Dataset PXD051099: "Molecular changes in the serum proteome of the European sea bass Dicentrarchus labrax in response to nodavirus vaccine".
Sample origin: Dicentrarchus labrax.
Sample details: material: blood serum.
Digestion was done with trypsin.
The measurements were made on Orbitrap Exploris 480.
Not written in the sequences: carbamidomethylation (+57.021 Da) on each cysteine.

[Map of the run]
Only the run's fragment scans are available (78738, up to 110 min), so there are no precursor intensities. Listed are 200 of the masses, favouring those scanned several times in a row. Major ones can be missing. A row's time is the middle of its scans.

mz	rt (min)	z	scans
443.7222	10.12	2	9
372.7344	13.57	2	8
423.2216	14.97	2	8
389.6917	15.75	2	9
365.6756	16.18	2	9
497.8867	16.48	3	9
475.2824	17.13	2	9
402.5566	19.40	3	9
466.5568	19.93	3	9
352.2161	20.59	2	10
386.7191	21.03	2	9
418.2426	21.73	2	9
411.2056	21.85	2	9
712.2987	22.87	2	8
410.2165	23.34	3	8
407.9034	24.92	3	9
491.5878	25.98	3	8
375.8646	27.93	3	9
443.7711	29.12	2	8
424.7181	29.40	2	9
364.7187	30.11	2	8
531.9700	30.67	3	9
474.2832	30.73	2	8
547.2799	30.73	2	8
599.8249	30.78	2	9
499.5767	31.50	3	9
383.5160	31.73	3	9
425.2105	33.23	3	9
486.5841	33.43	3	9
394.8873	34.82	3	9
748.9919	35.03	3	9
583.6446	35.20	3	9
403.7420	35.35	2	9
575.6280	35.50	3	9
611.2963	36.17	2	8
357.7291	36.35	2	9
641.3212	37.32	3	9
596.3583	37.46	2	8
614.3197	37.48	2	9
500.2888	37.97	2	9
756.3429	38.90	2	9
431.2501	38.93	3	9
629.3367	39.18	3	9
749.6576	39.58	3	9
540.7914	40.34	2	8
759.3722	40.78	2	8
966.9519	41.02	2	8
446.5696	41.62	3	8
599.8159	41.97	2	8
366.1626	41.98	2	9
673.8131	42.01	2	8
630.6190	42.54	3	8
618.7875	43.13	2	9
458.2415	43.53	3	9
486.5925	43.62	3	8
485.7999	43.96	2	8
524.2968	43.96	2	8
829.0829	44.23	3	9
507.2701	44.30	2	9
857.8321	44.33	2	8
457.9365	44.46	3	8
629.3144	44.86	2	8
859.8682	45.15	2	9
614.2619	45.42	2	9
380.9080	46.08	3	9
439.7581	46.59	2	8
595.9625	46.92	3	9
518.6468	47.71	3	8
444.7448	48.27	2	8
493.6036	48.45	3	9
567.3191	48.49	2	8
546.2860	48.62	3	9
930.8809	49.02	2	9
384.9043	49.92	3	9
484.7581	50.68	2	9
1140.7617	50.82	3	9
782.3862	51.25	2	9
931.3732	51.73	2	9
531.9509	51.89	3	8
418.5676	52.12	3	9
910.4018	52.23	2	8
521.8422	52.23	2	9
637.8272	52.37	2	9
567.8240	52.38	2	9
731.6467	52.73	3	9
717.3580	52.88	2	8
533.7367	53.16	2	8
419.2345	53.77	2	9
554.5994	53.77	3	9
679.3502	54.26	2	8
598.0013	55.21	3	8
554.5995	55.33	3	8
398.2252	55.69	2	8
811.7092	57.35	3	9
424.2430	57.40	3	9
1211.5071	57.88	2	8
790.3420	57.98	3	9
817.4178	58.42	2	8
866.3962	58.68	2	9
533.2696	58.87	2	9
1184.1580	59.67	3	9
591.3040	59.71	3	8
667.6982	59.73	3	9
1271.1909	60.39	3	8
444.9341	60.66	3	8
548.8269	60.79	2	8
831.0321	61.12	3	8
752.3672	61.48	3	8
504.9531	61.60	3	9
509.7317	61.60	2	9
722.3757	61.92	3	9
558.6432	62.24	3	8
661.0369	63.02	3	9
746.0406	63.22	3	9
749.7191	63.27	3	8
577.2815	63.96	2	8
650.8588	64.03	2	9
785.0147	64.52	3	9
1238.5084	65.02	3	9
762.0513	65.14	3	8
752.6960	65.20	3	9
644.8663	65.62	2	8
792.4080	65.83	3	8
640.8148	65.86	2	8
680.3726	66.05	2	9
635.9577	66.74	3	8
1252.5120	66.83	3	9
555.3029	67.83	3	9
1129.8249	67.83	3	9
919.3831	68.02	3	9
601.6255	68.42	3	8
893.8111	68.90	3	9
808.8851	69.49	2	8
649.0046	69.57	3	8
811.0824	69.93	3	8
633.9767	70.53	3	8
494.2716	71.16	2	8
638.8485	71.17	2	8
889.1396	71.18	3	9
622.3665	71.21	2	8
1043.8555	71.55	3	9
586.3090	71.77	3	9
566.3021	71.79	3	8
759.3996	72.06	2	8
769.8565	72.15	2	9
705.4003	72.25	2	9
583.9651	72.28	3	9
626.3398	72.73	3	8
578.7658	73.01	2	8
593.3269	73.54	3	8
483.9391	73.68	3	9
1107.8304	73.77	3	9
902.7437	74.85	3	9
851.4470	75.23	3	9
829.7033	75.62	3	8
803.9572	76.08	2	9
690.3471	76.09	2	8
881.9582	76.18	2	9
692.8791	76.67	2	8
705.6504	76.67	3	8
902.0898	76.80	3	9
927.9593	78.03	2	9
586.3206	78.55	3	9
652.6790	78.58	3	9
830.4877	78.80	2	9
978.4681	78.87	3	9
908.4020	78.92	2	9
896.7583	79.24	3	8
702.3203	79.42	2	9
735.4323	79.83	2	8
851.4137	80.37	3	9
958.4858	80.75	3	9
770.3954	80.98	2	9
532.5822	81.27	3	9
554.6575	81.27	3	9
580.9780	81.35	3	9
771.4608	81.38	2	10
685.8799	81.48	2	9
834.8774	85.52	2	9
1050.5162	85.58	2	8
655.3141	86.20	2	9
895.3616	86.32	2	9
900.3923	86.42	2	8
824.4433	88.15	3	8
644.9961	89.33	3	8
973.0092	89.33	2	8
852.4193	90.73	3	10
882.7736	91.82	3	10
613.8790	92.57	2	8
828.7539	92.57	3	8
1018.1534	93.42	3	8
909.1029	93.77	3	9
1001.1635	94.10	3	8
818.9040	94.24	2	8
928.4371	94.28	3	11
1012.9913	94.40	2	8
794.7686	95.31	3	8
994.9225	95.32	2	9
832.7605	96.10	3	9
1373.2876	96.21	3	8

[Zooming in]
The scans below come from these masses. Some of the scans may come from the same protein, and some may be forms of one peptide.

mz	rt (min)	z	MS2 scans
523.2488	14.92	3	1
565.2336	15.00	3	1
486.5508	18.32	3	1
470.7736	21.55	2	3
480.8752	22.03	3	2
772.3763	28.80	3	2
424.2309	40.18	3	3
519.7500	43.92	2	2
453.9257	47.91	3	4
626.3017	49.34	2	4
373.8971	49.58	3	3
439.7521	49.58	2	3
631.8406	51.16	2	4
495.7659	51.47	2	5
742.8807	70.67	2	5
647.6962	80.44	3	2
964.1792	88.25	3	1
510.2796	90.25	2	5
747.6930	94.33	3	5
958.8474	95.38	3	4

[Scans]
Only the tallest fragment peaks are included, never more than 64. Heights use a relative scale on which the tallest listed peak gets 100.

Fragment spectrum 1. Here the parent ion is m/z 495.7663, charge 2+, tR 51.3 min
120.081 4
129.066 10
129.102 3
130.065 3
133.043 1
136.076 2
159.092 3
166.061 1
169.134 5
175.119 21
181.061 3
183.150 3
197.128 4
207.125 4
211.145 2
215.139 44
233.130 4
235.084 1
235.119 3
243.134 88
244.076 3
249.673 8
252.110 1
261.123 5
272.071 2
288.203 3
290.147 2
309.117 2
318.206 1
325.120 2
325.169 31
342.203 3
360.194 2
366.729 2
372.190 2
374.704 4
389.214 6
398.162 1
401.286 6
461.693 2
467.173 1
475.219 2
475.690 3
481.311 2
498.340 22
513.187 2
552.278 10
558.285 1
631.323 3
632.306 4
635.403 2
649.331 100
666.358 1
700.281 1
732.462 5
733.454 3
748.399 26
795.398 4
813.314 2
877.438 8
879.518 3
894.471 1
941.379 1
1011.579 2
Rank 1: LEVPYVDR
Est. probability: 99%
Assigned peaks: 136.076 -> Y immonium, 169.134 -> internal VP-CO, 175.119 -> y1, 197.128 -> internal VP, 215.139 -> a2, 233.130 -> internal PY-CO, 243.134 -> b2, 261.123 -> internal PY, 290.147 -> y2, 325.169 -> y5(2+), 342.203 -> b3, 360.194 -> internal VPY, 372.190 -> y3-NH3, 374.704 -> y6(2+), 389.214 -> y3, 475.219 -> internal PYVD, 552.278 -> y4, 631.323 -> y5-H2O, 632.306 -> y5-NH3, 649.331 -> y5, 748.399 -> y6, 877.438 -> y7

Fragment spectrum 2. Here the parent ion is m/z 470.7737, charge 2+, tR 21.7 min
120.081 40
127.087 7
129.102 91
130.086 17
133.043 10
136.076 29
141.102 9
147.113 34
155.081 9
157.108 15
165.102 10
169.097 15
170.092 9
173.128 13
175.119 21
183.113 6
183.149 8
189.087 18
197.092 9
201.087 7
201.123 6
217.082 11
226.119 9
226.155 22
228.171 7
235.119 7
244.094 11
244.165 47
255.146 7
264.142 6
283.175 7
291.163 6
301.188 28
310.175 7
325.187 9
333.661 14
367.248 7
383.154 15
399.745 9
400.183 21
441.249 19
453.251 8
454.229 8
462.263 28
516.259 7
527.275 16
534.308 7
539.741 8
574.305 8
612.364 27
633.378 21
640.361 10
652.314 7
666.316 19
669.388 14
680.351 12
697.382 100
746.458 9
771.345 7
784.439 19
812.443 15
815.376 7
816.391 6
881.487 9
Rank 1: RPICLGPK
Est. probability: 50%
Other candidates: RPICIGPK (50%)
Leucine and isoleucine cannot be told apart here.
Assigned peaks under the best match: 129.102 -> y1-H2O, 130.086 -> y1-NH3, 133.043 -> C(cam) immonium, 147.113 -> y1, 226.155 -> y2-H2O, 244.165 -> y2, 264.142 -> b4(2+), 283.175 -> y3-H2O, 301.188 -> y3, 367.248 -> b3, 462.263 -> prec-NH3(2+), 527.275 -> b4, 574.305 -> y5, 612.364 -> a5, 640.361 -> b5, 669.388 -> a6, 680.351 -> b6-NH3, 697.382 -> b6, 784.439 -> y7

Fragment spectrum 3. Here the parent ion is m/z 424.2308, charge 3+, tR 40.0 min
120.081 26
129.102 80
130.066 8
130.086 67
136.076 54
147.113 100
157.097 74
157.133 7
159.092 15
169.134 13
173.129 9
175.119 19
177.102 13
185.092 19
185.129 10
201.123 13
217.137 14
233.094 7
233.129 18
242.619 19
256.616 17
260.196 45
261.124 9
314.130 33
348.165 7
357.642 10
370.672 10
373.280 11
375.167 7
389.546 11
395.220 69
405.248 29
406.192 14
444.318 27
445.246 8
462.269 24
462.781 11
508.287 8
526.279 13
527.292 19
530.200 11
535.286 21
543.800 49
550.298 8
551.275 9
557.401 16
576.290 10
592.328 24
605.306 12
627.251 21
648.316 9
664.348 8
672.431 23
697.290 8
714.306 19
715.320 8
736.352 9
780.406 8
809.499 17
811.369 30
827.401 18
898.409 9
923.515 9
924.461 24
Rank 1: SPYNHDIALLK
Est. probability: 99%
Assigned peaks: 129.102 -> y1-H2O, 130.086 -> y1-NH3, 136.076 -> Y immonium, 147.113 -> y1, 157.097 -> a2, 157.133 -> internal IA-CO, 185.092 -> b2, 185.129 -> internal IA, 233.129 -> internal PY-CO, 260.196 -> y2, 261.124 -> internal PY, 357.642 -> b6(2+), 373.280 -> y3, 375.167 -> internal PYN, 395.220 -> y10(3+), 405.248 -> y7(2+), 444.318 -> y4, 462.269 -> y8(2+), 530.200 -> internal YNHD, 535.286 -> y9-NH3(2+), 543.800 -> y9(2+), 557.401 -> y5, 592.328 -> y10(2+), 627.251 -> internal PYNHD, 672.431 -> y6, 898.409 -> b8

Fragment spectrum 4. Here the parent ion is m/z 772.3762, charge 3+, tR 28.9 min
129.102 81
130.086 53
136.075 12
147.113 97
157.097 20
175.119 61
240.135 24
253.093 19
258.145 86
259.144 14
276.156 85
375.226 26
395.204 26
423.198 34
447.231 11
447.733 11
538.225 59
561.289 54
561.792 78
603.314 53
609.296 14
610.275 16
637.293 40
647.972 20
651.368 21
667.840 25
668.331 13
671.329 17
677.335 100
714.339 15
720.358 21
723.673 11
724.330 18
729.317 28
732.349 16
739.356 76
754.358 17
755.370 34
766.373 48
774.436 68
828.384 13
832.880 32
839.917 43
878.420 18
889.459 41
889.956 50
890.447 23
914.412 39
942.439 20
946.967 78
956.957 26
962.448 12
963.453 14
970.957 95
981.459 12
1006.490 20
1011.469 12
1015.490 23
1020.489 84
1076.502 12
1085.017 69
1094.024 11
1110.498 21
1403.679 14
Rank 1: VGEHDVSKEEGPERDYLVEK
Est. probability: 99%
Assigned peaks: 129.102 -> a2, 130.086 -> y1-NH3, 136.075 -> Y immonium, 147.113 -> y1, 157.097 -> b2, 253.093 -> internal HD, 258.145 -> a3, 276.156 -> y2, 375.226 -> y3, 395.204 -> a4, 423.198 -> b4, 538.225 -> b5, 603.314 -> y10(2+), 609.296 -> a6, 637.293 -> b6, 651.368 -> y5, 667.840 -> y11(2+), 677.335 -> y17(3+), 724.330 -> b7, 732.349 -> y12(2+), 739.356 -> y19(3+), 766.373 -> prec-H2O(3+), 832.880 -> b15(2+), 839.917 -> y14(2+), 889.459 -> y15(2+), 889.956 -> y15(2+) 13C, 914.412 -> b16(2+), 946.967 -> y16(2+), 962.448 -> b17-NH3(2+), 963.453 -> b9-H2O, 970.957 -> b17(2+), 981.459 -> b9, 1006.490 -> y17-H2O(2+), 1011.469 -> b18-H2O(2+), 1015.490 -> y17(2+), 1020.489 -> b18(2+), 1076.502 -> b19-NH3(2+), 1085.017 -> b19(2+), 1110.498 -> b10

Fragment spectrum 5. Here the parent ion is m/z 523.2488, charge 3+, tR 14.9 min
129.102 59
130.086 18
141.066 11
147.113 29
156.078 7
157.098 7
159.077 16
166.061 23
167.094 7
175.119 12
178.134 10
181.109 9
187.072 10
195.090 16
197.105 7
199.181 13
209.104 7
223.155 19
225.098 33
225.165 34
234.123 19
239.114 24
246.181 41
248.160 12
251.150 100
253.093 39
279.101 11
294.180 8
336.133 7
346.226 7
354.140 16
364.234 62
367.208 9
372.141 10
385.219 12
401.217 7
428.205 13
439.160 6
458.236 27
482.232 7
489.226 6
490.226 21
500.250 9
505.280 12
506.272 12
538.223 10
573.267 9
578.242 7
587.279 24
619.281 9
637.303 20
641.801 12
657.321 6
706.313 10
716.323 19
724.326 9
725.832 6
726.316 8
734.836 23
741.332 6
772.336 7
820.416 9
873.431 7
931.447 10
Relative to scan 4, the neutral mass is about 747.38 Da lighter. Shared peaks include scan 4's b2, b5, b6 and b7. Moved by the same mass, divided by the ion's charge: that scan's y16(2+) to 573.267 (y10(2+) here), y17(2+) to 641.801 (y11(2+) here), y17(3+) to 428.205 (y11(3+) here), y19(3+) to 490.226 (y13(3+) here).
Rank 1: VGEHDVSKEEGPER
Est. probability: 99%
Assigned peaks: 129.102 -> a2, 157.098 -> b2, 175.119 -> y1, 401.217 -> y3, 428.205 -> y11(3+), 439.160 -> internal GEHD, 458.236 -> y4, 482.232 -> b9-H2O(2+), 490.226 -> y13(3+), 538.223 -> b5, 573.267 -> y10(2+), 587.279 -> y5, 619.281 -> b6-H2O, 637.303 -> b6, 641.801 -> y11(2+), 706.313 -> y12(2+), 716.323 -> y6, 724.326 -> b7, 725.832 -> y13-H2O(2+), 726.316 -> y13-NH3(2+), 734.836 -> y13(2+), 931.447 -> y8

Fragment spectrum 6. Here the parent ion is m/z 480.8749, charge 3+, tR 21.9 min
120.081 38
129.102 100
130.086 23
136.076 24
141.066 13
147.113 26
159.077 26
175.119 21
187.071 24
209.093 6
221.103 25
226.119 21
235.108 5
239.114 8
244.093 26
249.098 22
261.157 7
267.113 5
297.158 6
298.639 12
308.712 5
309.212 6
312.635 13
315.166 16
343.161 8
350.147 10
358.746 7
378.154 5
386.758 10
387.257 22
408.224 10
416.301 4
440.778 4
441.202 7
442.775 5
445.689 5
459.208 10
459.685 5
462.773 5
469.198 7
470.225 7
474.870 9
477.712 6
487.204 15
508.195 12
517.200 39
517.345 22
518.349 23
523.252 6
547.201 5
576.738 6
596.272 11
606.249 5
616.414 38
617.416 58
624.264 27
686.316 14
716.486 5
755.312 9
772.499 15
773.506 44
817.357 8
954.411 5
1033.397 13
Rank 1: [-17.0265]-QHTHHMYDFNK
Est. probability: 99%
Assigned peaks: 120.081 -> F immonium, 129.102 -> y1-H2O, 130.086 -> y1-NH3, 136.076 -> Y immonium, 147.113 -> y1, 221.103 -> a2, 249.098 -> b2, 261.157 -> y2, 312.635 -> b5(2+), 350.147 -> b3, 378.154 -> b6(2+), 408.224 -> y3, 459.208 -> a4, 459.685 -> b7(2+), 469.198 -> b4-H2O, 474.870 -> prec-H2O(3+), 477.712 -> y7(2+), 487.204 -> b4, 508.195 -> b8-H2O(2+), 517.200 -> b8(2+), 523.252 -> y4, 547.201 -> internal HMYD, 596.272 -> a5, 606.249 -> b5-H2O, 624.264 -> b5, 686.316 -> y5, 755.312 -> b6, 817.357 -> y6, 954.411 -> y7, 1033.397 -> b8

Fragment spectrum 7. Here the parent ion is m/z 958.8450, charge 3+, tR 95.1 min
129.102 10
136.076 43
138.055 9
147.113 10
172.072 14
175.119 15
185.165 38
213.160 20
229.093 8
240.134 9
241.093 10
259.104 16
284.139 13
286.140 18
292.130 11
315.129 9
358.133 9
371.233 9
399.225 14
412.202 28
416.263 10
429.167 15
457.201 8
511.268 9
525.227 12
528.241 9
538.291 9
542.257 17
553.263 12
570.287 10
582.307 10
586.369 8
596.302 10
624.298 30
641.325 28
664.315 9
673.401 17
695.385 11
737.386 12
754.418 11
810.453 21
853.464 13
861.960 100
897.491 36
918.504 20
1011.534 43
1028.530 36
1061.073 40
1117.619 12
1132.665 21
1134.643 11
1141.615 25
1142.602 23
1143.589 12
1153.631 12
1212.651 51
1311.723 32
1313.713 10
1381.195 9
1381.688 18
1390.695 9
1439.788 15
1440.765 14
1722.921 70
Rank 1: IVGGNEAIVGEIPWQVALMSHSAVLQR
Est. probability: 99%
Assigned peaks: 172.072 -> internal GN, 175.119 -> y1, 185.165 -> a2, 213.160 -> b2, 229.093 -> internal GGN, 284.139 -> internal PW, 286.140 -> internal VGE, 315.129 -> internal NEA, 358.133 -> internal GGNE, 399.225 -> internal IVGE, 416.263 -> y3, 511.268 -> internal PWQV, 553.263 -> b6-NH3, 570.287 -> b6, 582.307 -> internal PWQVA, 586.369 -> y5, 624.298 -> b7-NH3, 641.325 -> b7, 673.401 -> y6, 695.385 -> internal PWQVAL, 737.386 -> b8-NH3, 754.418 -> b8, 810.453 -> y7, 861.960 -> y15(2+), 897.491 -> y8, 918.504 -> y16(2+), 1011.534 -> y18(2+), 1028.530 -> y9, 1061.073 -> y19(2+), 1117.619 -> y20(2+), 1141.615 -> y10, 1212.651 -> y11, 1311.723 -> y12, 1439.788 -> y13, 1722.921 -> y15

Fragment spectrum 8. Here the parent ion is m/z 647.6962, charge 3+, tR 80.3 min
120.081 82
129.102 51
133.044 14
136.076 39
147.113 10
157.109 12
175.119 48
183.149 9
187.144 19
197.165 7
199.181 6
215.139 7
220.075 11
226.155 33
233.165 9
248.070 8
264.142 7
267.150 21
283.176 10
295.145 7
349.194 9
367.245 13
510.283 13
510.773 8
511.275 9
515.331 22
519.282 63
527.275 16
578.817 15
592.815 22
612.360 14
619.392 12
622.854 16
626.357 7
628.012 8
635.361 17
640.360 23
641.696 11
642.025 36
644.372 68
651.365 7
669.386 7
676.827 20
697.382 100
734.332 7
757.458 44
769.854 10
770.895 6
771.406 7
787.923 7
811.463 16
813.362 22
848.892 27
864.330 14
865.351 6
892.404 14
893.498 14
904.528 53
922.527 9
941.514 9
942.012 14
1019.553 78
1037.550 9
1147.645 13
Rank 1: RPICLGPKDFIENLLR
Est. probability: 99%
Assigned peaks: 120.081 -> F immonium, 133.044 -> C(cam) immonium, 157.109 -> y1-H2O, 175.119 -> y1, 226.155 -> internal PK, 264.142 -> b4(2+), 283.176 -> internal GPK, 349.194 -> b6(2+), 367.245 -> b3, 510.283 -> y8(2+), 510.773 -> b9-NH3(2+), 511.275 -> b9-NH3(2+) 13C, 515.331 -> y4, 519.282 -> b9(2+), 527.275 -> b4, 592.815 -> b10(2+), 622.854 -> y10(2+), 626.357 -> y5-H2O, 640.360 -> b5, 641.696 -> prec-H2O(3+), 642.025 -> prec-NH3(3+), 644.372 -> y5, 651.365 -> y11(2+), 669.386 -> a6, 697.382 -> b6, 757.458 -> y6, 770.895 -> b13(2+), 787.923 -> y13(2+), 904.528 -> y7, 922.527 -> b8, 1019.553 -> y8, 1037.550 -> b9, 1147.645 -> y9

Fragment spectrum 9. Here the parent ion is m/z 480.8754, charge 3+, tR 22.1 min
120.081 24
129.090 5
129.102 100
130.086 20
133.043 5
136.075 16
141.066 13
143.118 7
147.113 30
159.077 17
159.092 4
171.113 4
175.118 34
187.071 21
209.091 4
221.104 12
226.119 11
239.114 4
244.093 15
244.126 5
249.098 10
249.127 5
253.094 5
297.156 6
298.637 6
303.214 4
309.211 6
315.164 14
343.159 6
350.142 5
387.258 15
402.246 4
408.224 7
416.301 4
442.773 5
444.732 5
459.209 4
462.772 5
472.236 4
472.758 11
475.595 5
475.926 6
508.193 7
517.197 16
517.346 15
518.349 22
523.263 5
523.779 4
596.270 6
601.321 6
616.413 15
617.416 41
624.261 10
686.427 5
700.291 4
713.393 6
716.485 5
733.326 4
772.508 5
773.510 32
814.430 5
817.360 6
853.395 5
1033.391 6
Same precursor as scan 6 and at about the same time. The peaks in common include that scan's b2, b3, b5, b8, b8(2+), y1, y3 and y6.
Rank 1: [-17.0265]-QHTHHMYDFNK
Est. probability: 99%
Assigned peaks: 120.081 -> F immonium, 129.102 -> y1-H2O, 130.086 -> y1-NH3, 136.075 -> Y immonium, 147.113 -> y1, 221.104 -> a2, 244.126 -> y2-NH3, 249.098 -> b2, 350.142 -> b3, 408.224 -> y3, 508.193 -> b8-H2O(2+), 517.197 -> b8(2+), 596.270 -> a5, 624.261 -> b5, 817.360 -> y6, 1033.391 -> b8

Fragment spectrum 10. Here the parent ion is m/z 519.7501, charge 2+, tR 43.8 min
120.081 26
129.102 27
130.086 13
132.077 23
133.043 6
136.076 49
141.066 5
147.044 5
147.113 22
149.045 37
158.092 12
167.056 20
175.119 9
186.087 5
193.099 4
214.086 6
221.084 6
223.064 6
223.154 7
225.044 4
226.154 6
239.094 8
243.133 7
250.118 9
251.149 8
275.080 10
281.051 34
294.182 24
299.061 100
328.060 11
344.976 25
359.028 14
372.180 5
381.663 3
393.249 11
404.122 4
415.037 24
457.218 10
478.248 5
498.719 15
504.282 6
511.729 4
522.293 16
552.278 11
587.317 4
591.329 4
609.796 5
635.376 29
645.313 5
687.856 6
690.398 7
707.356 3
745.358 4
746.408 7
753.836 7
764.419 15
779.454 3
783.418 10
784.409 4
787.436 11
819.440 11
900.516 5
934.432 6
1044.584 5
Rank 1: NCEIEVFK
Est. probability: 99%
Assigned peaks: 120.081 -> F immonium, 129.102 -> y1-H2O, 130.086 -> y1-NH3, 133.043 -> C(cam) immonium, 147.113 -> y1, 275.080 -> b2, 294.182 -> y2, 393.249 -> y3, 404.122 -> b3, 504.282 -> y4-H2O, 522.293 -> y4, 635.376 -> y5, 746.408 -> y6-H2O, 764.419 -> y6
Probable co-eluting peptide: NAGGTDPKEVLTAMR (3+, m/z 520.60): 175.119 -> y1, 186.087 -> b2, 478.248 -> y4, 591.329 -> y5, 690.398 -> y6, 819.440 -> y7, 1044.584 -> y9

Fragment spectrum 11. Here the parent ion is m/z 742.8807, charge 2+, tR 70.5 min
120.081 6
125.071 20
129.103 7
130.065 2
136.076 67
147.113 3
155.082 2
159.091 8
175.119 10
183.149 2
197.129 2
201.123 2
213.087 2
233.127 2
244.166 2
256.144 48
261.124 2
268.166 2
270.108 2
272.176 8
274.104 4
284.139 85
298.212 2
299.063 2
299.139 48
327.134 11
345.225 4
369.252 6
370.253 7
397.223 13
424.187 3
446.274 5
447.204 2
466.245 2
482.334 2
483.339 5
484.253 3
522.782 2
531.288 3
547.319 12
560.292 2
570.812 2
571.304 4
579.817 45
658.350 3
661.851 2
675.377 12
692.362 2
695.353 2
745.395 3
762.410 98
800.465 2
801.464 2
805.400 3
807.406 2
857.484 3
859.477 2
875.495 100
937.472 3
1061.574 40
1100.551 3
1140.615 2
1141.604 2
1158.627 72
Rank 1: YYPWISQTTGIR
Est. probability: 99%
Assigned peaks: 136.076 -> Y immonium, 159.091 -> W immonium, 175.119 -> y1, 201.123 -> internal IS, 233.127 -> internal YP-CO, 256.144 -> internal PW-CO, 261.124 -> internal YP, 284.139 -> internal PW, 299.139 -> a2, 327.134 -> b2, 345.225 -> y3, 397.223 -> internal PWI, 424.187 -> b3, 446.274 -> y4, 447.204 -> internal YPW, 484.253 -> internal PWIS, 522.782 -> y9-NH3(2+), 531.288 -> y9(2+), 547.319 -> y5, 570.812 -> y10-H2O(2+), 571.304 -> y10-NH3(2+), 579.817 -> y10(2+), 658.350 -> y6-NH3, 675.377 -> y6, 762.410 -> y7, 857.484 -> y8-H2O, 875.495 -> y8, 1061.574 -> y9, 1140.615 -> y10-H2O, 1141.604 -> y10-NH3, 1158.627 -> y10

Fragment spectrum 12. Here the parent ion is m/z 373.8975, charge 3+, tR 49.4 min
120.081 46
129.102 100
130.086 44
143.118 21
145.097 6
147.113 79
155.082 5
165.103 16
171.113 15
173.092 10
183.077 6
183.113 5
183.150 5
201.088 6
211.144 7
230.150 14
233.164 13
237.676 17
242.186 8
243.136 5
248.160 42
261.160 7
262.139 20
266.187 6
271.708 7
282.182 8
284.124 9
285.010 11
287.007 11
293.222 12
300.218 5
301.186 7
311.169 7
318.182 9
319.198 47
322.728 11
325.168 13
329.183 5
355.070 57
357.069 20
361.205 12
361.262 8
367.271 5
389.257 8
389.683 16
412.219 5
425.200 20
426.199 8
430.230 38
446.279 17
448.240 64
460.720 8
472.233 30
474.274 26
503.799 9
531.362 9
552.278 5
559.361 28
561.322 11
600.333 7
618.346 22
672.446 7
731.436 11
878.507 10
Rank 1: LKFLGLEATK
Est. probability: 99%
Assigned peaks: 120.081 -> F immonium, 129.102 -> y1-H2O, 130.086 -> y1-NH3, 143.118 -> internal LG-CO, 145.097 -> internal AT-CO, 147.113 -> y1, 155.082 -> internal AT-H2O, 171.113 -> internal LG, 173.092 -> internal AT, 183.077 -> internal EA-H2O, 201.088 -> internal EA, 230.150 -> y2-H2O, 233.164 -> internal FL-CO, 242.186 -> b2, 243.136 -> internal LE, 248.160 -> y2, 261.160 -> internal FL, 301.186 -> y3-H2O, 318.182 -> internal FLG, 319.198 -> y3, 361.262 -> a3, 389.257 -> b3, 430.230 -> y4-H2O, 446.279 -> internal KFLG, 448.240 -> y4, 503.799 -> y9(2+), 531.362 -> a5, 559.361 -> b5, 561.322 -> y5, 600.333 -> y6-H2O, 618.346 -> y6, 672.446 -> b6, 731.436 -> y7, 878.507 -> y8

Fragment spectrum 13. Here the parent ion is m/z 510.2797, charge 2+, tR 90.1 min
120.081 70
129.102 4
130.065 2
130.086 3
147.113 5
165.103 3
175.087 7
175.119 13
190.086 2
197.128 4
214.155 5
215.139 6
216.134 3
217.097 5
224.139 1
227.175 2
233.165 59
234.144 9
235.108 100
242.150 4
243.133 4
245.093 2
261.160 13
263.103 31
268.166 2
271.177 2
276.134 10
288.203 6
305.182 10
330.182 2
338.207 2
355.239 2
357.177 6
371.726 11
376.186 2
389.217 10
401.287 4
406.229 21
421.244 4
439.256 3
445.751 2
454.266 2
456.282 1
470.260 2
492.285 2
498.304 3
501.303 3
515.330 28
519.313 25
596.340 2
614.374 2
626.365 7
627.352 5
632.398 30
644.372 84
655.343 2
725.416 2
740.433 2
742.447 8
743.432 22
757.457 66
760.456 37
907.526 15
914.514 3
Against scan 8, the neutral mass is about 921.52 Da lighter. The peaks in common include that scan's y1, y4, y5 and y6.
Rank 1: DFIENLLR
Est. probability: 99%
Assigned peaks: 120.081 -> F immonium, 175.119 -> y1, 215.139 -> internal IE-CO, 227.175 -> internal LL, 233.165 -> internal FI-CO, 235.108 -> a2, 243.133 -> internal IE, 245.093 -> b2-H2O, 261.160 -> internal FI, 263.103 -> b2, 271.177 -> y2-NH3, 288.203 -> y2, 357.177 -> internal IEN, 376.186 -> b3, 401.287 -> y3, 470.260 -> internal IENL, 498.304 -> y4-NH3, 515.330 -> y4, 626.365 -> y5-H2O, 627.352 -> y5-NH3, 644.372 -> y5, 740.433 -> y6-NH3, 757.457 -> y6

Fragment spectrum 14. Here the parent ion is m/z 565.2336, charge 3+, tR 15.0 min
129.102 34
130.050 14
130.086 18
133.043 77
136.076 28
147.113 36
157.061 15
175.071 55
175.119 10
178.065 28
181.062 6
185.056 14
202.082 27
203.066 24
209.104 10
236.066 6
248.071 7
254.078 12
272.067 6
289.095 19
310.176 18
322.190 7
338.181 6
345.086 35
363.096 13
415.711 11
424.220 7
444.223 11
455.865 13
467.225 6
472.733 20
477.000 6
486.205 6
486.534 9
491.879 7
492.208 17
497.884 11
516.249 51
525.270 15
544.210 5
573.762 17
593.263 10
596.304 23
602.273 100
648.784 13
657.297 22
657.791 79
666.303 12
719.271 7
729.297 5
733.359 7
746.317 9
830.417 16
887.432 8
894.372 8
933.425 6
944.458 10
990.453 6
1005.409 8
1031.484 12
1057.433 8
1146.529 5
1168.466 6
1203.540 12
Rank 1: DSCQGDSGGPHATNYK
Est. probability: 99%
Assigned peaks: 129.102 -> y1-H2O, 130.086 -> y1-NH3, 133.043 -> C(cam) immonium, 136.076 -> Y immonium, 147.113 -> y1, 175.071 -> a2, 185.056 -> b2-H2O, 202.082 -> internal SGG, 203.066 -> b2, 209.104 -> internal HA, 248.071 -> internal SC, 289.095 -> internal CQ, 310.176 -> y2, 345.086 -> b3-H2O, 363.096 -> b3, 415.711 -> y7(2+), 424.220 -> y3, 444.223 -> y8(2+), 472.733 -> y9(2+), 497.884 -> y14(3+), 516.249 -> y10(2+), 525.270 -> y4, 573.762 -> y11(2+), 593.263 -> y12-H2O(2+), 596.304 -> y5, 602.273 -> y12(2+), 657.297 -> y13-H2O(2+), 657.791 -> y13-NH3(2+), 666.303 -> y13(2+), 733.359 -> y6, 746.317 -> y14(2+), 830.417 -> y7, 887.432 -> y8, 944.458 -> y9, 1031.484 -> y10, 1203.540 -> y12

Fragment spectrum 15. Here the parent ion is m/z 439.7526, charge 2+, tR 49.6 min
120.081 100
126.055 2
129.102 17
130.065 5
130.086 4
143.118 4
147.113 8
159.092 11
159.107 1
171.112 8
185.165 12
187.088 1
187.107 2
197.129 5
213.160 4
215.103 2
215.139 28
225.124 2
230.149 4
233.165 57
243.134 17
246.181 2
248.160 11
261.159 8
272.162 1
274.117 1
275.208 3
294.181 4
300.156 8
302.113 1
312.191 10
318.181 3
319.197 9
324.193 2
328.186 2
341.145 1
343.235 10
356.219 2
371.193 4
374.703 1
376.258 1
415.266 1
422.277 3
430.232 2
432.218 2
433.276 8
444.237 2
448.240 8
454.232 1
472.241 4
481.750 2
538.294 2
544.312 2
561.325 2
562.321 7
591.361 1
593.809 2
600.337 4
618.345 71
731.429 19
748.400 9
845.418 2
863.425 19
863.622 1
Relative to scan 12, the neutral mass is about 241.18 Da lighter. Shared peaks include that scan's y1, y2, y3, y4, y5, y6 and y7. Moved by the same mass: scan 12's b5 to 318.181 (b3 here).
Rank 1: FLGLEATK
Est. probability: 99%
Assigned peaks: 120.081 -> F immonium, 129.102 -> y1-H2O, 130.086 -> y1-NH3, 143.118 -> internal LG-CO, 147.113 -> y1, 171.112 -> internal LG, 230.149 -> y2-H2O, 233.165 -> a2, 248.160 -> y2, 261.159 -> b2, 272.162 -> y5-H2O(2+), 300.156 -> internal GLE, 318.181 -> b3, 319.197 -> y3, 371.193 -> internal GLEA, 430.232 -> y4-H2O, 448.240 -> y4, 561.325 -> y5, 600.337 -> y6-H2O, 618.345 -> y6, 731.429 -> y7
Probable co-eluting peptide: IELVDWEGTKK (3+, m/z 439.91): 243.134 -> b2, 275.208 -> y2, 356.219 -> b3, 376.258 -> y3, 433.276 -> y4, 562.321 -> y5, 748.400 -> y6, 863.425 -> y7

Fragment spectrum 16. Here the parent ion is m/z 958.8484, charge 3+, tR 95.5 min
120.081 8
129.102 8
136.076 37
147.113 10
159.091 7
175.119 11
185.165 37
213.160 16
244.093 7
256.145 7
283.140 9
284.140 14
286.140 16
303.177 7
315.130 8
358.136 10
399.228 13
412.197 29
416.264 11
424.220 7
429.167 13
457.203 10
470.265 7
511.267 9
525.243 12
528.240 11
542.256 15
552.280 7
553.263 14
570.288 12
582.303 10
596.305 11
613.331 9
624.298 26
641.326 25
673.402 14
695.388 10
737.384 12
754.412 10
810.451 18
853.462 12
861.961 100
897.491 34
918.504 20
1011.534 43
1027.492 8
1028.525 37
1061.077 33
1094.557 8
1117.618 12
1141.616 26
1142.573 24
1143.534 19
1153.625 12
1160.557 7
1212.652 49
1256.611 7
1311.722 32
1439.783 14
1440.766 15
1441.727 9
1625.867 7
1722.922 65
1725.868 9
Same precursor as scan 7 and at about the same time. The peaks in common include that scan's y12, y13, y15, y15(2+), y16(2+), y18(2+), y19(2+) and y20(2+).
Rank 1: IVGGNEAIVGEIPWQVALMSHSAVLQR
Est. probability: 99%
Assigned peaks: 159.091 -> W immonium, 175.119 -> y1, 185.165 -> a2, 213.160 -> b2, 244.093 -> internal NE, 256.145 -> internal PW-CO, 284.140 -> internal PW, 286.140 -> internal VGE, 303.177 -> y2, 315.130 -> internal NEA, 358.136 -> internal GGNE, 399.228 -> internal IVGE, 412.197 -> internal PWQ, 416.264 -> y3, 424.220 -> b5-NH3, 511.267 -> internal PWQV, 552.280 -> b6-H2O, 553.263 -> b6-NH3, 570.288 -> b6, 582.303 -> internal PWQVA, 613.331 -> a7, 624.298 -> b7-NH3, 641.326 -> b7, 673.402 -> y6, 695.388 -> internal PWQVAL, 737.384 -> b8-NH3, 754.412 -> b8, 810.451 -> y7, 861.961 -> y15(2+), 897.491 -> y8, 918.504 -> y16(2+), 1011.534 -> y18(2+), 1028.525 -> y9, 1061.077 -> y19(2+), 1117.618 -> y20(2+), 1141.616 -> y10, 1212.652 -> y11, 1311.722 -> y12, 1439.783 -> y13, 1625.867 -> y14, 1722.922 -> y15

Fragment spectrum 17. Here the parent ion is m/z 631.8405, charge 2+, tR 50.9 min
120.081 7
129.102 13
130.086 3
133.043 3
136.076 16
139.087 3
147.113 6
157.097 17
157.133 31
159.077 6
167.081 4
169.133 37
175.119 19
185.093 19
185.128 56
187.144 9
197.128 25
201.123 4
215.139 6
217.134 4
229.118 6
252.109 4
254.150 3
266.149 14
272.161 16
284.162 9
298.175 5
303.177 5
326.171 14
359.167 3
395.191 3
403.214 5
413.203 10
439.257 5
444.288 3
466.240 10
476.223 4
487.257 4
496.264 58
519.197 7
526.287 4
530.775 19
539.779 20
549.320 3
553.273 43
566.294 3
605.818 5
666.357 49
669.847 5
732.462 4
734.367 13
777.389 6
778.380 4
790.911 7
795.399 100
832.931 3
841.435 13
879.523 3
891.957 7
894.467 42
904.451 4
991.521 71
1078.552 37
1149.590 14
Rank 1: LASPVELSYQR
Est. probability: 99%
Assigned peaks: 136.076 -> Y immonium, 157.097 -> internal SP-CO, 157.133 -> a2, 159.077 -> internal AS, 167.081 -> internal SP-H2O, 169.133 -> internal PV-CO, 175.119 -> y1, 185.093 -> internal SP, 185.128 -> b2, 197.128 -> internal PV, 201.123 -> internal LS, 229.118 -> internal VE, 254.150 -> b3-H2O, 266.149 -> internal SPV-H2O, 272.161 -> b3, 284.162 -> internal SPV, 303.177 -> y2, 326.171 -> internal PVE, 413.203 -> internal SPVE, 439.257 -> internal PVEL, 466.240 -> y3, 487.257 -> y8-H2O(2+), 496.264 -> y8(2+), 526.287 -> internal PVELS, 530.775 -> y9-H2O(2+), 539.779 -> y9(2+), 553.273 -> y4, 566.294 -> y10-H2O(2+), 666.357 -> y5, 777.389 -> y6-H2O, 778.380 -> y6-NH3, 795.399 -> y6, 894.467 -> y7, 991.521 -> y8, 1078.552 -> y9, 1149.590 -> y10

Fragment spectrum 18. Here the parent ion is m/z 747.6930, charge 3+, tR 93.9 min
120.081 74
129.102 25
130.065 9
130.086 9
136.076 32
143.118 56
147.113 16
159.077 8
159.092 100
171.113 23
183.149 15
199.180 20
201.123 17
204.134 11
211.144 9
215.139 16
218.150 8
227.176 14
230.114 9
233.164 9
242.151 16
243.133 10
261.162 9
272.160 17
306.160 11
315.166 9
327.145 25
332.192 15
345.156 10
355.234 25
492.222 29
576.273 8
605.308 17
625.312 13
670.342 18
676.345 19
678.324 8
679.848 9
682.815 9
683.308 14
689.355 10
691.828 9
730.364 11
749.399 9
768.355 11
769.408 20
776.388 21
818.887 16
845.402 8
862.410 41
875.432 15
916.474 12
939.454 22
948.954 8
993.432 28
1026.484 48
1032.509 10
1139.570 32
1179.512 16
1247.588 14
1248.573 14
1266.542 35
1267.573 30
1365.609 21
Rank 1: GTWFLTGIVSWGEECAKDGK
Est. probability: 99%
Assigned peaks: 120.081 -> F immonium, 129.102 -> y1-H2O, 130.086 -> y1-NH3, 147.113 -> y1, 159.077 -> b2, 159.092 -> W immonium, 204.134 -> y2, 272.160 -> internal LTG, 315.166 -> internal AKD, 327.145 -> b3-H2O, 345.156 -> b3, 492.222 -> b4, 605.308 -> b5, 678.324 -> y6, 683.308 -> y12(2+), 768.355 -> y14(2+), 818.887 -> y15(2+), 875.432 -> y16(2+), 948.954 -> y17(2+), 993.432 -> y9, 1179.512 -> y10, 1266.542 -> y11, 1365.609 -> y12
Probable co-eluting peptide: ILQLSYSLNSEAR (2+, m/z 747.40): 227.176 -> b2, 355.234 -> b3, 576.273 -> y5, 689.355 -> y6, 776.388 -> y7, 939.454 -> y8, 1026.484 -> y9, 1139.570 -> y10

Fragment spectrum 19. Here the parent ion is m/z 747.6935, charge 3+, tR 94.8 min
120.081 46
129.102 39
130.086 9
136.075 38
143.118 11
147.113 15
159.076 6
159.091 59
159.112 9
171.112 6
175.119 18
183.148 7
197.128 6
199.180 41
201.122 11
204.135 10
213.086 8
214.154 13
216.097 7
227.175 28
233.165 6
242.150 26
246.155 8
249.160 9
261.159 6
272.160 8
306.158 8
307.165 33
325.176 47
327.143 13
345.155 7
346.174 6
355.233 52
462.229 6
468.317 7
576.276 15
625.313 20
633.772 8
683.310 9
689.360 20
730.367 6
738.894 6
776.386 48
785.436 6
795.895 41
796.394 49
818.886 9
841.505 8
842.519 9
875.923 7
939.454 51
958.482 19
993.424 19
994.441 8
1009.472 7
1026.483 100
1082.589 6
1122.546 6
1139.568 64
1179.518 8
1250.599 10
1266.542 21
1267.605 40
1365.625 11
Same precursor as scan 18. Shared peaks include that scan's y1, y2, y9, y10, y11, y12, y12(2+) and y15(2+).
Rank 1: GTWFLTGIVSWGEECAKDGK
Est. probability: 90%
Assigned peaks: 120.081 -> F immonium, 129.102 -> y1-H2O, 130.086 -> y1-NH3, 147.113 -> y1, 159.076 -> b2, 159.091 -> W immonium, 204.135 -> y2, 327.143 -> b3-H2O, 345.155 -> b3, 633.772 -> y11(2+), 683.310 -> y12(2+), 818.886 -> y15(2+), 993.424 -> y9, 1179.518 -> y10, 1266.542 -> y11, 1365.625 -> y12
Probable co-eluting peptide: ILQLSYSLNSEAR (2+, m/z 747.40): 175.119 -> y1, 227.175 -> b2, 246.155 -> y2, 355.233 -> b3, 462.229 -> y4, 468.317 -> b4, 576.276 -> y5, 689.360 -> y6, 776.386 -> y7, 939.454 -> y8, 1026.483 -> y9, 1139.568 -> y10

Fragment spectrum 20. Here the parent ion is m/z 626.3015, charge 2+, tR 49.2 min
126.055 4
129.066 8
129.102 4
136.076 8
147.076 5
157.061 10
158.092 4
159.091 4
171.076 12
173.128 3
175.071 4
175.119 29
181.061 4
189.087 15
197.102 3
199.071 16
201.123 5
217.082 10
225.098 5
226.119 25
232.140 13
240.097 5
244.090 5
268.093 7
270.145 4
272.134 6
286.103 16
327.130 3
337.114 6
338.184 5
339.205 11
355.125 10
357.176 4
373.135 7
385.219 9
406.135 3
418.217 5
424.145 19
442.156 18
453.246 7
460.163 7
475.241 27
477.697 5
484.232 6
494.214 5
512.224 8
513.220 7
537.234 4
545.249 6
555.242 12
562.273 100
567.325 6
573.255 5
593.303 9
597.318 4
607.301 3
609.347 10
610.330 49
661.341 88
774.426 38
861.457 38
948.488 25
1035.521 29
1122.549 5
Rank 1: ESSSSLVSGWGR
Est. probability: 99%
Assigned peaks: 147.076 -> internal SS-CO, 157.061 -> internal SS-H2O, 158.092 -> y1-NH3, 159.091 -> W immonium, 173.128 -> internal SL-CO, 175.071 -> internal SS, 175.119 -> y1, 189.087 -> a2, 199.071 -> b2-H2O, 201.123 -> internal SL, 217.082 -> b2, 232.140 -> y2, 286.103 -> b3-H2O, 373.135 -> b4-H2O, 418.217 -> y3, 460.163 -> b5-H2O, 475.241 -> y4, 545.249 -> y5-NH3, 562.273 -> y5, 573.255 -> b6-H2O, 661.341 -> y6, 774.426 -> y7, 861.457 -> y8, 948.488 -> y9, 1035.521 -> y10, 1122.549 -> y11

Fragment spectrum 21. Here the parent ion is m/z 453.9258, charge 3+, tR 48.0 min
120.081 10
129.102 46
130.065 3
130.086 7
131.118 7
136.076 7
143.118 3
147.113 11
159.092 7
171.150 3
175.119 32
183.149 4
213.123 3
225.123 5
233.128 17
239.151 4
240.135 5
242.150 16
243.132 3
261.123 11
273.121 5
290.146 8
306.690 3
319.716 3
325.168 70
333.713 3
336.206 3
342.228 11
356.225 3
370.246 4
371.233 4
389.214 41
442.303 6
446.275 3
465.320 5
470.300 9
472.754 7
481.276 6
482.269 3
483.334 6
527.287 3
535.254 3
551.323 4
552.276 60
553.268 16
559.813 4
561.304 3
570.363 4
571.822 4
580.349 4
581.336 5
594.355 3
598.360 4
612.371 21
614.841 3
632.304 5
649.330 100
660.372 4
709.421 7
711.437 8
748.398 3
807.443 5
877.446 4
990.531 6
Relative to scan 1, this peptide measures about 369.24 Da heavier. The peaks in common include scan 1's y1, y2, y3, y4, y5, y5(2+), y6 and y7. Moved by the same mass: that scan's b2 to 612.371 (b5 here), b3 to 711.437 (b6 here).
Rank 1: LQKLEVPYVDR
Est. probability: 99%
Assigned peaks: 136.076 -> Y immonium, 175.119 -> y1, 225.123 -> b2-NH3, 233.128 -> internal PY-CO, 242.150 -> b2, 243.132 -> internal LE, 261.123 -> internal PY, 273.121 -> y2-NH3, 290.146 -> y2, 306.690 -> b5(2+), 325.168 -> y5(2+), 356.225 -> b6(2+), 370.246 -> b3, 389.214 -> y3, 465.320 -> b4-H2O, 470.300 -> internal KLEV, 535.254 -> y4-NH3, 552.276 -> y4, 559.813 -> y9(2+), 594.355 -> b5-H2O, 612.371 -> b5, 614.841 -> y10-H2O(2+), 632.304 -> y5-NH3, 649.330 -> y5, 711.437 -> b6, 748.398 -> y6, 877.446 -> y7, 990.531 -> y8

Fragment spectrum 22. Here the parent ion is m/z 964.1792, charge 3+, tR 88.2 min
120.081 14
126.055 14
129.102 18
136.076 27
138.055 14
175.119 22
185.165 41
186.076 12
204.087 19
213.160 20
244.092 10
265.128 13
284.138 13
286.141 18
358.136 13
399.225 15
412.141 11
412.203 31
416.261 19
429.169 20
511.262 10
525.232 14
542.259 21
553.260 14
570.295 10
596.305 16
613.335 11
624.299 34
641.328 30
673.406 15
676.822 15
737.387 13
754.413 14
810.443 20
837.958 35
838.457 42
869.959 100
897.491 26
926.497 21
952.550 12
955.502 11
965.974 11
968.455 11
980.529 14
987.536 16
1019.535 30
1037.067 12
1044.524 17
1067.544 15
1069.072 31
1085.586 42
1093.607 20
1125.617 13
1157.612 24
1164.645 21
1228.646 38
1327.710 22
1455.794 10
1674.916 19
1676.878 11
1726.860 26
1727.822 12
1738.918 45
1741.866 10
Compared with scan 16, the neutral mass is about 15.99 Da heavier. Recurring here: scan 16's b6, b7, b8, y1, y3, y6, y7 and y8. Shifted by that mass: scan 16's y9 to 1044.524, y10 to 1157.612, y11 to 1228.646, y12 to 1327.710, y13 to 1455.794.
Rank 1: IVGGNEAIVGEIPWQVALM[+15.9949]SHSAVLQR
Est. probability: 99%
Assigned peaks: 175.119 -> y1, 185.165 -> a2, 213.160 -> b2, 244.092 -> internal NE, 284.138 -> internal PW, 286.141 -> internal VGE, 358.136 -> internal GGNE, 399.225 -> internal IVGE, 416.261 -> y3, 553.260 -> b6-NH3, 570.295 -> b6, 613.335 -> a7, 624.299 -> b7-NH3, 641.328 -> b7, 673.406 -> y6, 737.387 -> b8-NH3, 754.413 -> b8, 810.443 -> y7, 837.958 -> y15-CH4SO(2+), 838.457 -> y15-CH4SO(2+) 13C, 869.959 -> y15(2+), 897.491 -> y8, 926.497 -> y16(2+), 980.529 -> y9-CH4SO, 987.536 -> y18-CH4SO(2+), 1019.535 -> y18(2+), 1037.067 -> y19-CH4SO(2+), 1044.524 -> y9, 1069.072 -> y19(2+), 1093.607 -> y10-CH4SO, 1125.617 -> y20(2+), 1157.612 -> y10, 1164.645 -> y11-CH4SO, 1228.646 -> y11, 1327.710 -> y12, 1455.794 -> y13, 1674.916 -> y15-CH4SO, 1738.918 -> y15

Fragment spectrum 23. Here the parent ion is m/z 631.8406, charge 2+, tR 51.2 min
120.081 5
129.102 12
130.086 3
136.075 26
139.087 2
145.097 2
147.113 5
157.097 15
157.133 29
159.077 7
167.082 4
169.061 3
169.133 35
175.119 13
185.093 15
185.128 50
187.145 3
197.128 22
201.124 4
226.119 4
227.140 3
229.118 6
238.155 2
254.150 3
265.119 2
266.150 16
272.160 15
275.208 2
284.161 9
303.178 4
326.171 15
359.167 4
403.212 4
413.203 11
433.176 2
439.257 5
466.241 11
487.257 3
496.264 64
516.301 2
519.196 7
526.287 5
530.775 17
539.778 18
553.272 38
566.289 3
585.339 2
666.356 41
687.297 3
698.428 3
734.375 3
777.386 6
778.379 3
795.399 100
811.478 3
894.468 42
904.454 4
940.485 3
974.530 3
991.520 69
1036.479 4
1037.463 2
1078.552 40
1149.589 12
The same precursor as scan 17 and at about the same time. Recurring here: scan 17's y5, y6, y7, y8, y8(2+), y9, y9(2+) and y10.
Rank 1: LASPVELSYQR
Est. probability: 99%
Assigned peaks: 136.075 -> Y immonium, 157.097 -> internal SP-CO, 157.133 -> a2, 159.077 -> internal AS, 167.082 -> internal SP-H2O, 169.133 -> internal PV-CO, 175.119 -> y1, 185.093 -> internal SP, 185.128 -> b2, 197.128 -> internal PV, 201.124 -> internal LS, 229.118 -> internal VE, 254.150 -> b3-H2O, 266.150 -> internal SPV-H2O, 272.160 -> b3, 284.161 -> internal SPV, 303.178 -> y2, 326.171 -> internal PVE, 413.203 -> internal SPVE, 439.257 -> internal PVEL, 466.241 -> y3, 487.257 -> y8-H2O(2+), 496.264 -> y8(2+), 526.287 -> internal PVELS, 530.775 -> y9-H2O(2+), 539.778 -> y9(2+), 553.272 -> y4, 566.289 -> y10-H2O(2+), 666.356 -> y5, 777.386 -> y6-H2O, 778.379 -> y6-NH3, 795.399 -> y6, 894.468 -> y7, 991.520 -> y8, 1078.552 -> y9, 1149.589 -> y10

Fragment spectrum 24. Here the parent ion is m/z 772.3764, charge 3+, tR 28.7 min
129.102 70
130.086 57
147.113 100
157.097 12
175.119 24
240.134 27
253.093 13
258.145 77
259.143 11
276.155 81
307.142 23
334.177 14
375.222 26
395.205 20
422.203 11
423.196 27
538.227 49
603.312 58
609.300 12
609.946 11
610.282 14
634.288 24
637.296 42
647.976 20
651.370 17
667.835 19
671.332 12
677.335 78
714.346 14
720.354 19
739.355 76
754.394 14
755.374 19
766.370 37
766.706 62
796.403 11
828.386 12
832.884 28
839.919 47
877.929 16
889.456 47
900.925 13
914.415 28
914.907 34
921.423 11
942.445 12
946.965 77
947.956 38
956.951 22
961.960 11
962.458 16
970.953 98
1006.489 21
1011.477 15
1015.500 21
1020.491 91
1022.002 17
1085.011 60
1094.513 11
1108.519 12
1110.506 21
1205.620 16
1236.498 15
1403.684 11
Same precursor as scan 4 and at about the same time. Shared peaks include that scan's y10(2+), y11(2+), y14(2+), y15(2+), y16(2+), y17(2+), y17(3+) and y19(3+).
Rank 1: VGEHDVSKEEGPERDYLVEK
Est. probability: 99%
Assigned peaks: 129.102 -> a2, 130.086 -> y1-NH3, 147.113 -> y1, 157.097 -> b2, 253.093 -> internal HD, 258.145 -> a3, 276.155 -> y2, 375.222 -> y3, 395.205 -> a4, 423.196 -> b4, 538.227 -> b5, 603.312 -> y10(2+), 609.300 -> a6, 637.296 -> b6, 651.370 -> y5, 667.835 -> y11(2+), 677.335 -> y17(3+), 739.355 -> y19(3+), 766.370 -> prec-H2O(3+), 766.706 -> prec-NH3(3+), 796.403 -> y13(2+), 832.884 -> b15(2+), 839.919 -> y14(2+), 889.456 -> y15(2+), 914.415 -> b16(2+), 946.965 -> y16(2+), 961.960 -> b17-H2O(2+), 962.458 -> b17-H2O(2+) 13C, 970.953 -> b17(2+), 1006.489 -> y17-H2O(2+), 1011.477 -> b18-H2O(2+), 1015.500 -> y17(2+), 1020.491 -> b18(2+), 1085.011 -> b19(2+), 1108.519 -> y19(2+), 1110.506 -> b10, 1205.620 -> y10

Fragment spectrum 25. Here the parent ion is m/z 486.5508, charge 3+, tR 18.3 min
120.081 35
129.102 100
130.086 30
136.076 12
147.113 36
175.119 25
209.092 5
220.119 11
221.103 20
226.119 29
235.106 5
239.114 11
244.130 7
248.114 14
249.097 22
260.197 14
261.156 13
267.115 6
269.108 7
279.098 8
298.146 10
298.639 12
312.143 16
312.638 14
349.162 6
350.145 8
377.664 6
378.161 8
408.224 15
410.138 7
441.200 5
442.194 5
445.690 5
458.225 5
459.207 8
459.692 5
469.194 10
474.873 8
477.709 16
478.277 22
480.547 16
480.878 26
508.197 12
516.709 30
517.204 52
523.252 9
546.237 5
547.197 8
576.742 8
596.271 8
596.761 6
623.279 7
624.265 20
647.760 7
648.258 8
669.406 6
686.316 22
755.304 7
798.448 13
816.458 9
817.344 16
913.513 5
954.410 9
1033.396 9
Against scan 9, this peptide measures about 17.03 Da heavier. Recurring here: that scan's y1, y3 and y6.
Rank 1: QHTHHMYDFNK
Est. probability: 99%
Assigned peaks: 120.081 -> F immonium, 129.102 -> y1-H2O, 130.086 -> y1-NH3, 136.076 -> Y immonium, 147.113 -> y1, 221.103 -> internal HT-H2O, 239.114 -> internal HT, 244.130 -> y2-NH3, 248.114 -> b2-H2O, 249.097 -> b2-NH3, 261.156 -> y2, 269.108 -> internal HM, 279.098 -> internal YD, 312.143 -> b5-H2O(2+), 312.638 -> b5-NH3(2+), 349.162 -> b3-H2O, 350.145 -> b3-NH3, 377.664 -> b6-H2O(2+), 378.161 -> b6-NH3(2+), 408.224 -> y3, 410.138 -> internal MYD, 459.692 -> b7-NH3(2+), 469.194 -> y7-NH3(2+), 477.709 -> y7(2+), 480.547 -> prec-H2O(3+), 480.878 -> prec-NH3(3+), 516.709 -> b8-H2O(2+), 517.204 -> b8-NH3(2+), 523.252 -> y4, 546.237 -> y8(2+), 547.197 -> internal HMYD, 596.761 -> y9(2+), 623.279 -> b5-H2O, 624.265 -> b5-NH3, 647.760 -> b10-NH3(2+), 648.258 -> b10-NH3(2+) 13C, 686.316 -> y5, 755.304 -> b6-NH3, 817.344 -> y6, 954.410 -> y7, 1033.396 -> b8-NH3

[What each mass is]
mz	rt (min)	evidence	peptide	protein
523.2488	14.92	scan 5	VGEHDVSKEEGPER	f9b
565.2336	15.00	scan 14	DSCQGDSGGPHATNYK	f9b
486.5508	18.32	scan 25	QHTHHMYDFNK	f9b
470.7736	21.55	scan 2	RPICLGPK (I or L uncertain)	f9b
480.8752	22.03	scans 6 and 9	[-17.0265]-QHTHHMYDFNK	f9b
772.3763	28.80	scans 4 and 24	VGEHDVSKEEGPERDYLVEK	f9b
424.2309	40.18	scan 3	SPYNHDIALLK	f9b
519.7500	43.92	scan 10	NCEIEVFK	f9b
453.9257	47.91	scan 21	LQKLEVPYVDR	f9b
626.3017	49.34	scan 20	ESSSSLVSGWGR	f9b
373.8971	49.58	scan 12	LKFLGLEATK	f9b
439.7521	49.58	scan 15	FLGLEATK	f9b
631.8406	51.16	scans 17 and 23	LASPVELSYQR	f9b
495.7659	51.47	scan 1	LEVPYVDR	f9b
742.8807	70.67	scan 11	YYPWISQTTGIR	f9b
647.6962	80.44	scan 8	RPICLGPKDFIENLLR	f9b
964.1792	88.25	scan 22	IVGGNEAIVGEIPWQVALM[+15.9949]SHSAVLQR	f9b
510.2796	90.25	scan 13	DFIENLLR	f9b
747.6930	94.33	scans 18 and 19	GTWFLTGIVSWGEECAKDGK	f9b
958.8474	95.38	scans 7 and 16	IVGGNEAIVGEIPWQVALMSHSAVLQR	f9b

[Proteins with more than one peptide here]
- Scans 1, 2, 3, 4, 5, 6, 7, 8, 9, 10, 11, 12, 13, 14, 15, 16, 17, 18, 19, 20, 21, 22, 23, 24 and 25: 18 peptides of Coagulation factor IX (f9b, A0A8P4GRJ5). These scans cover residues 139-146, 323-349, 385-486, 512-547 and 557-568 of its 570 residues.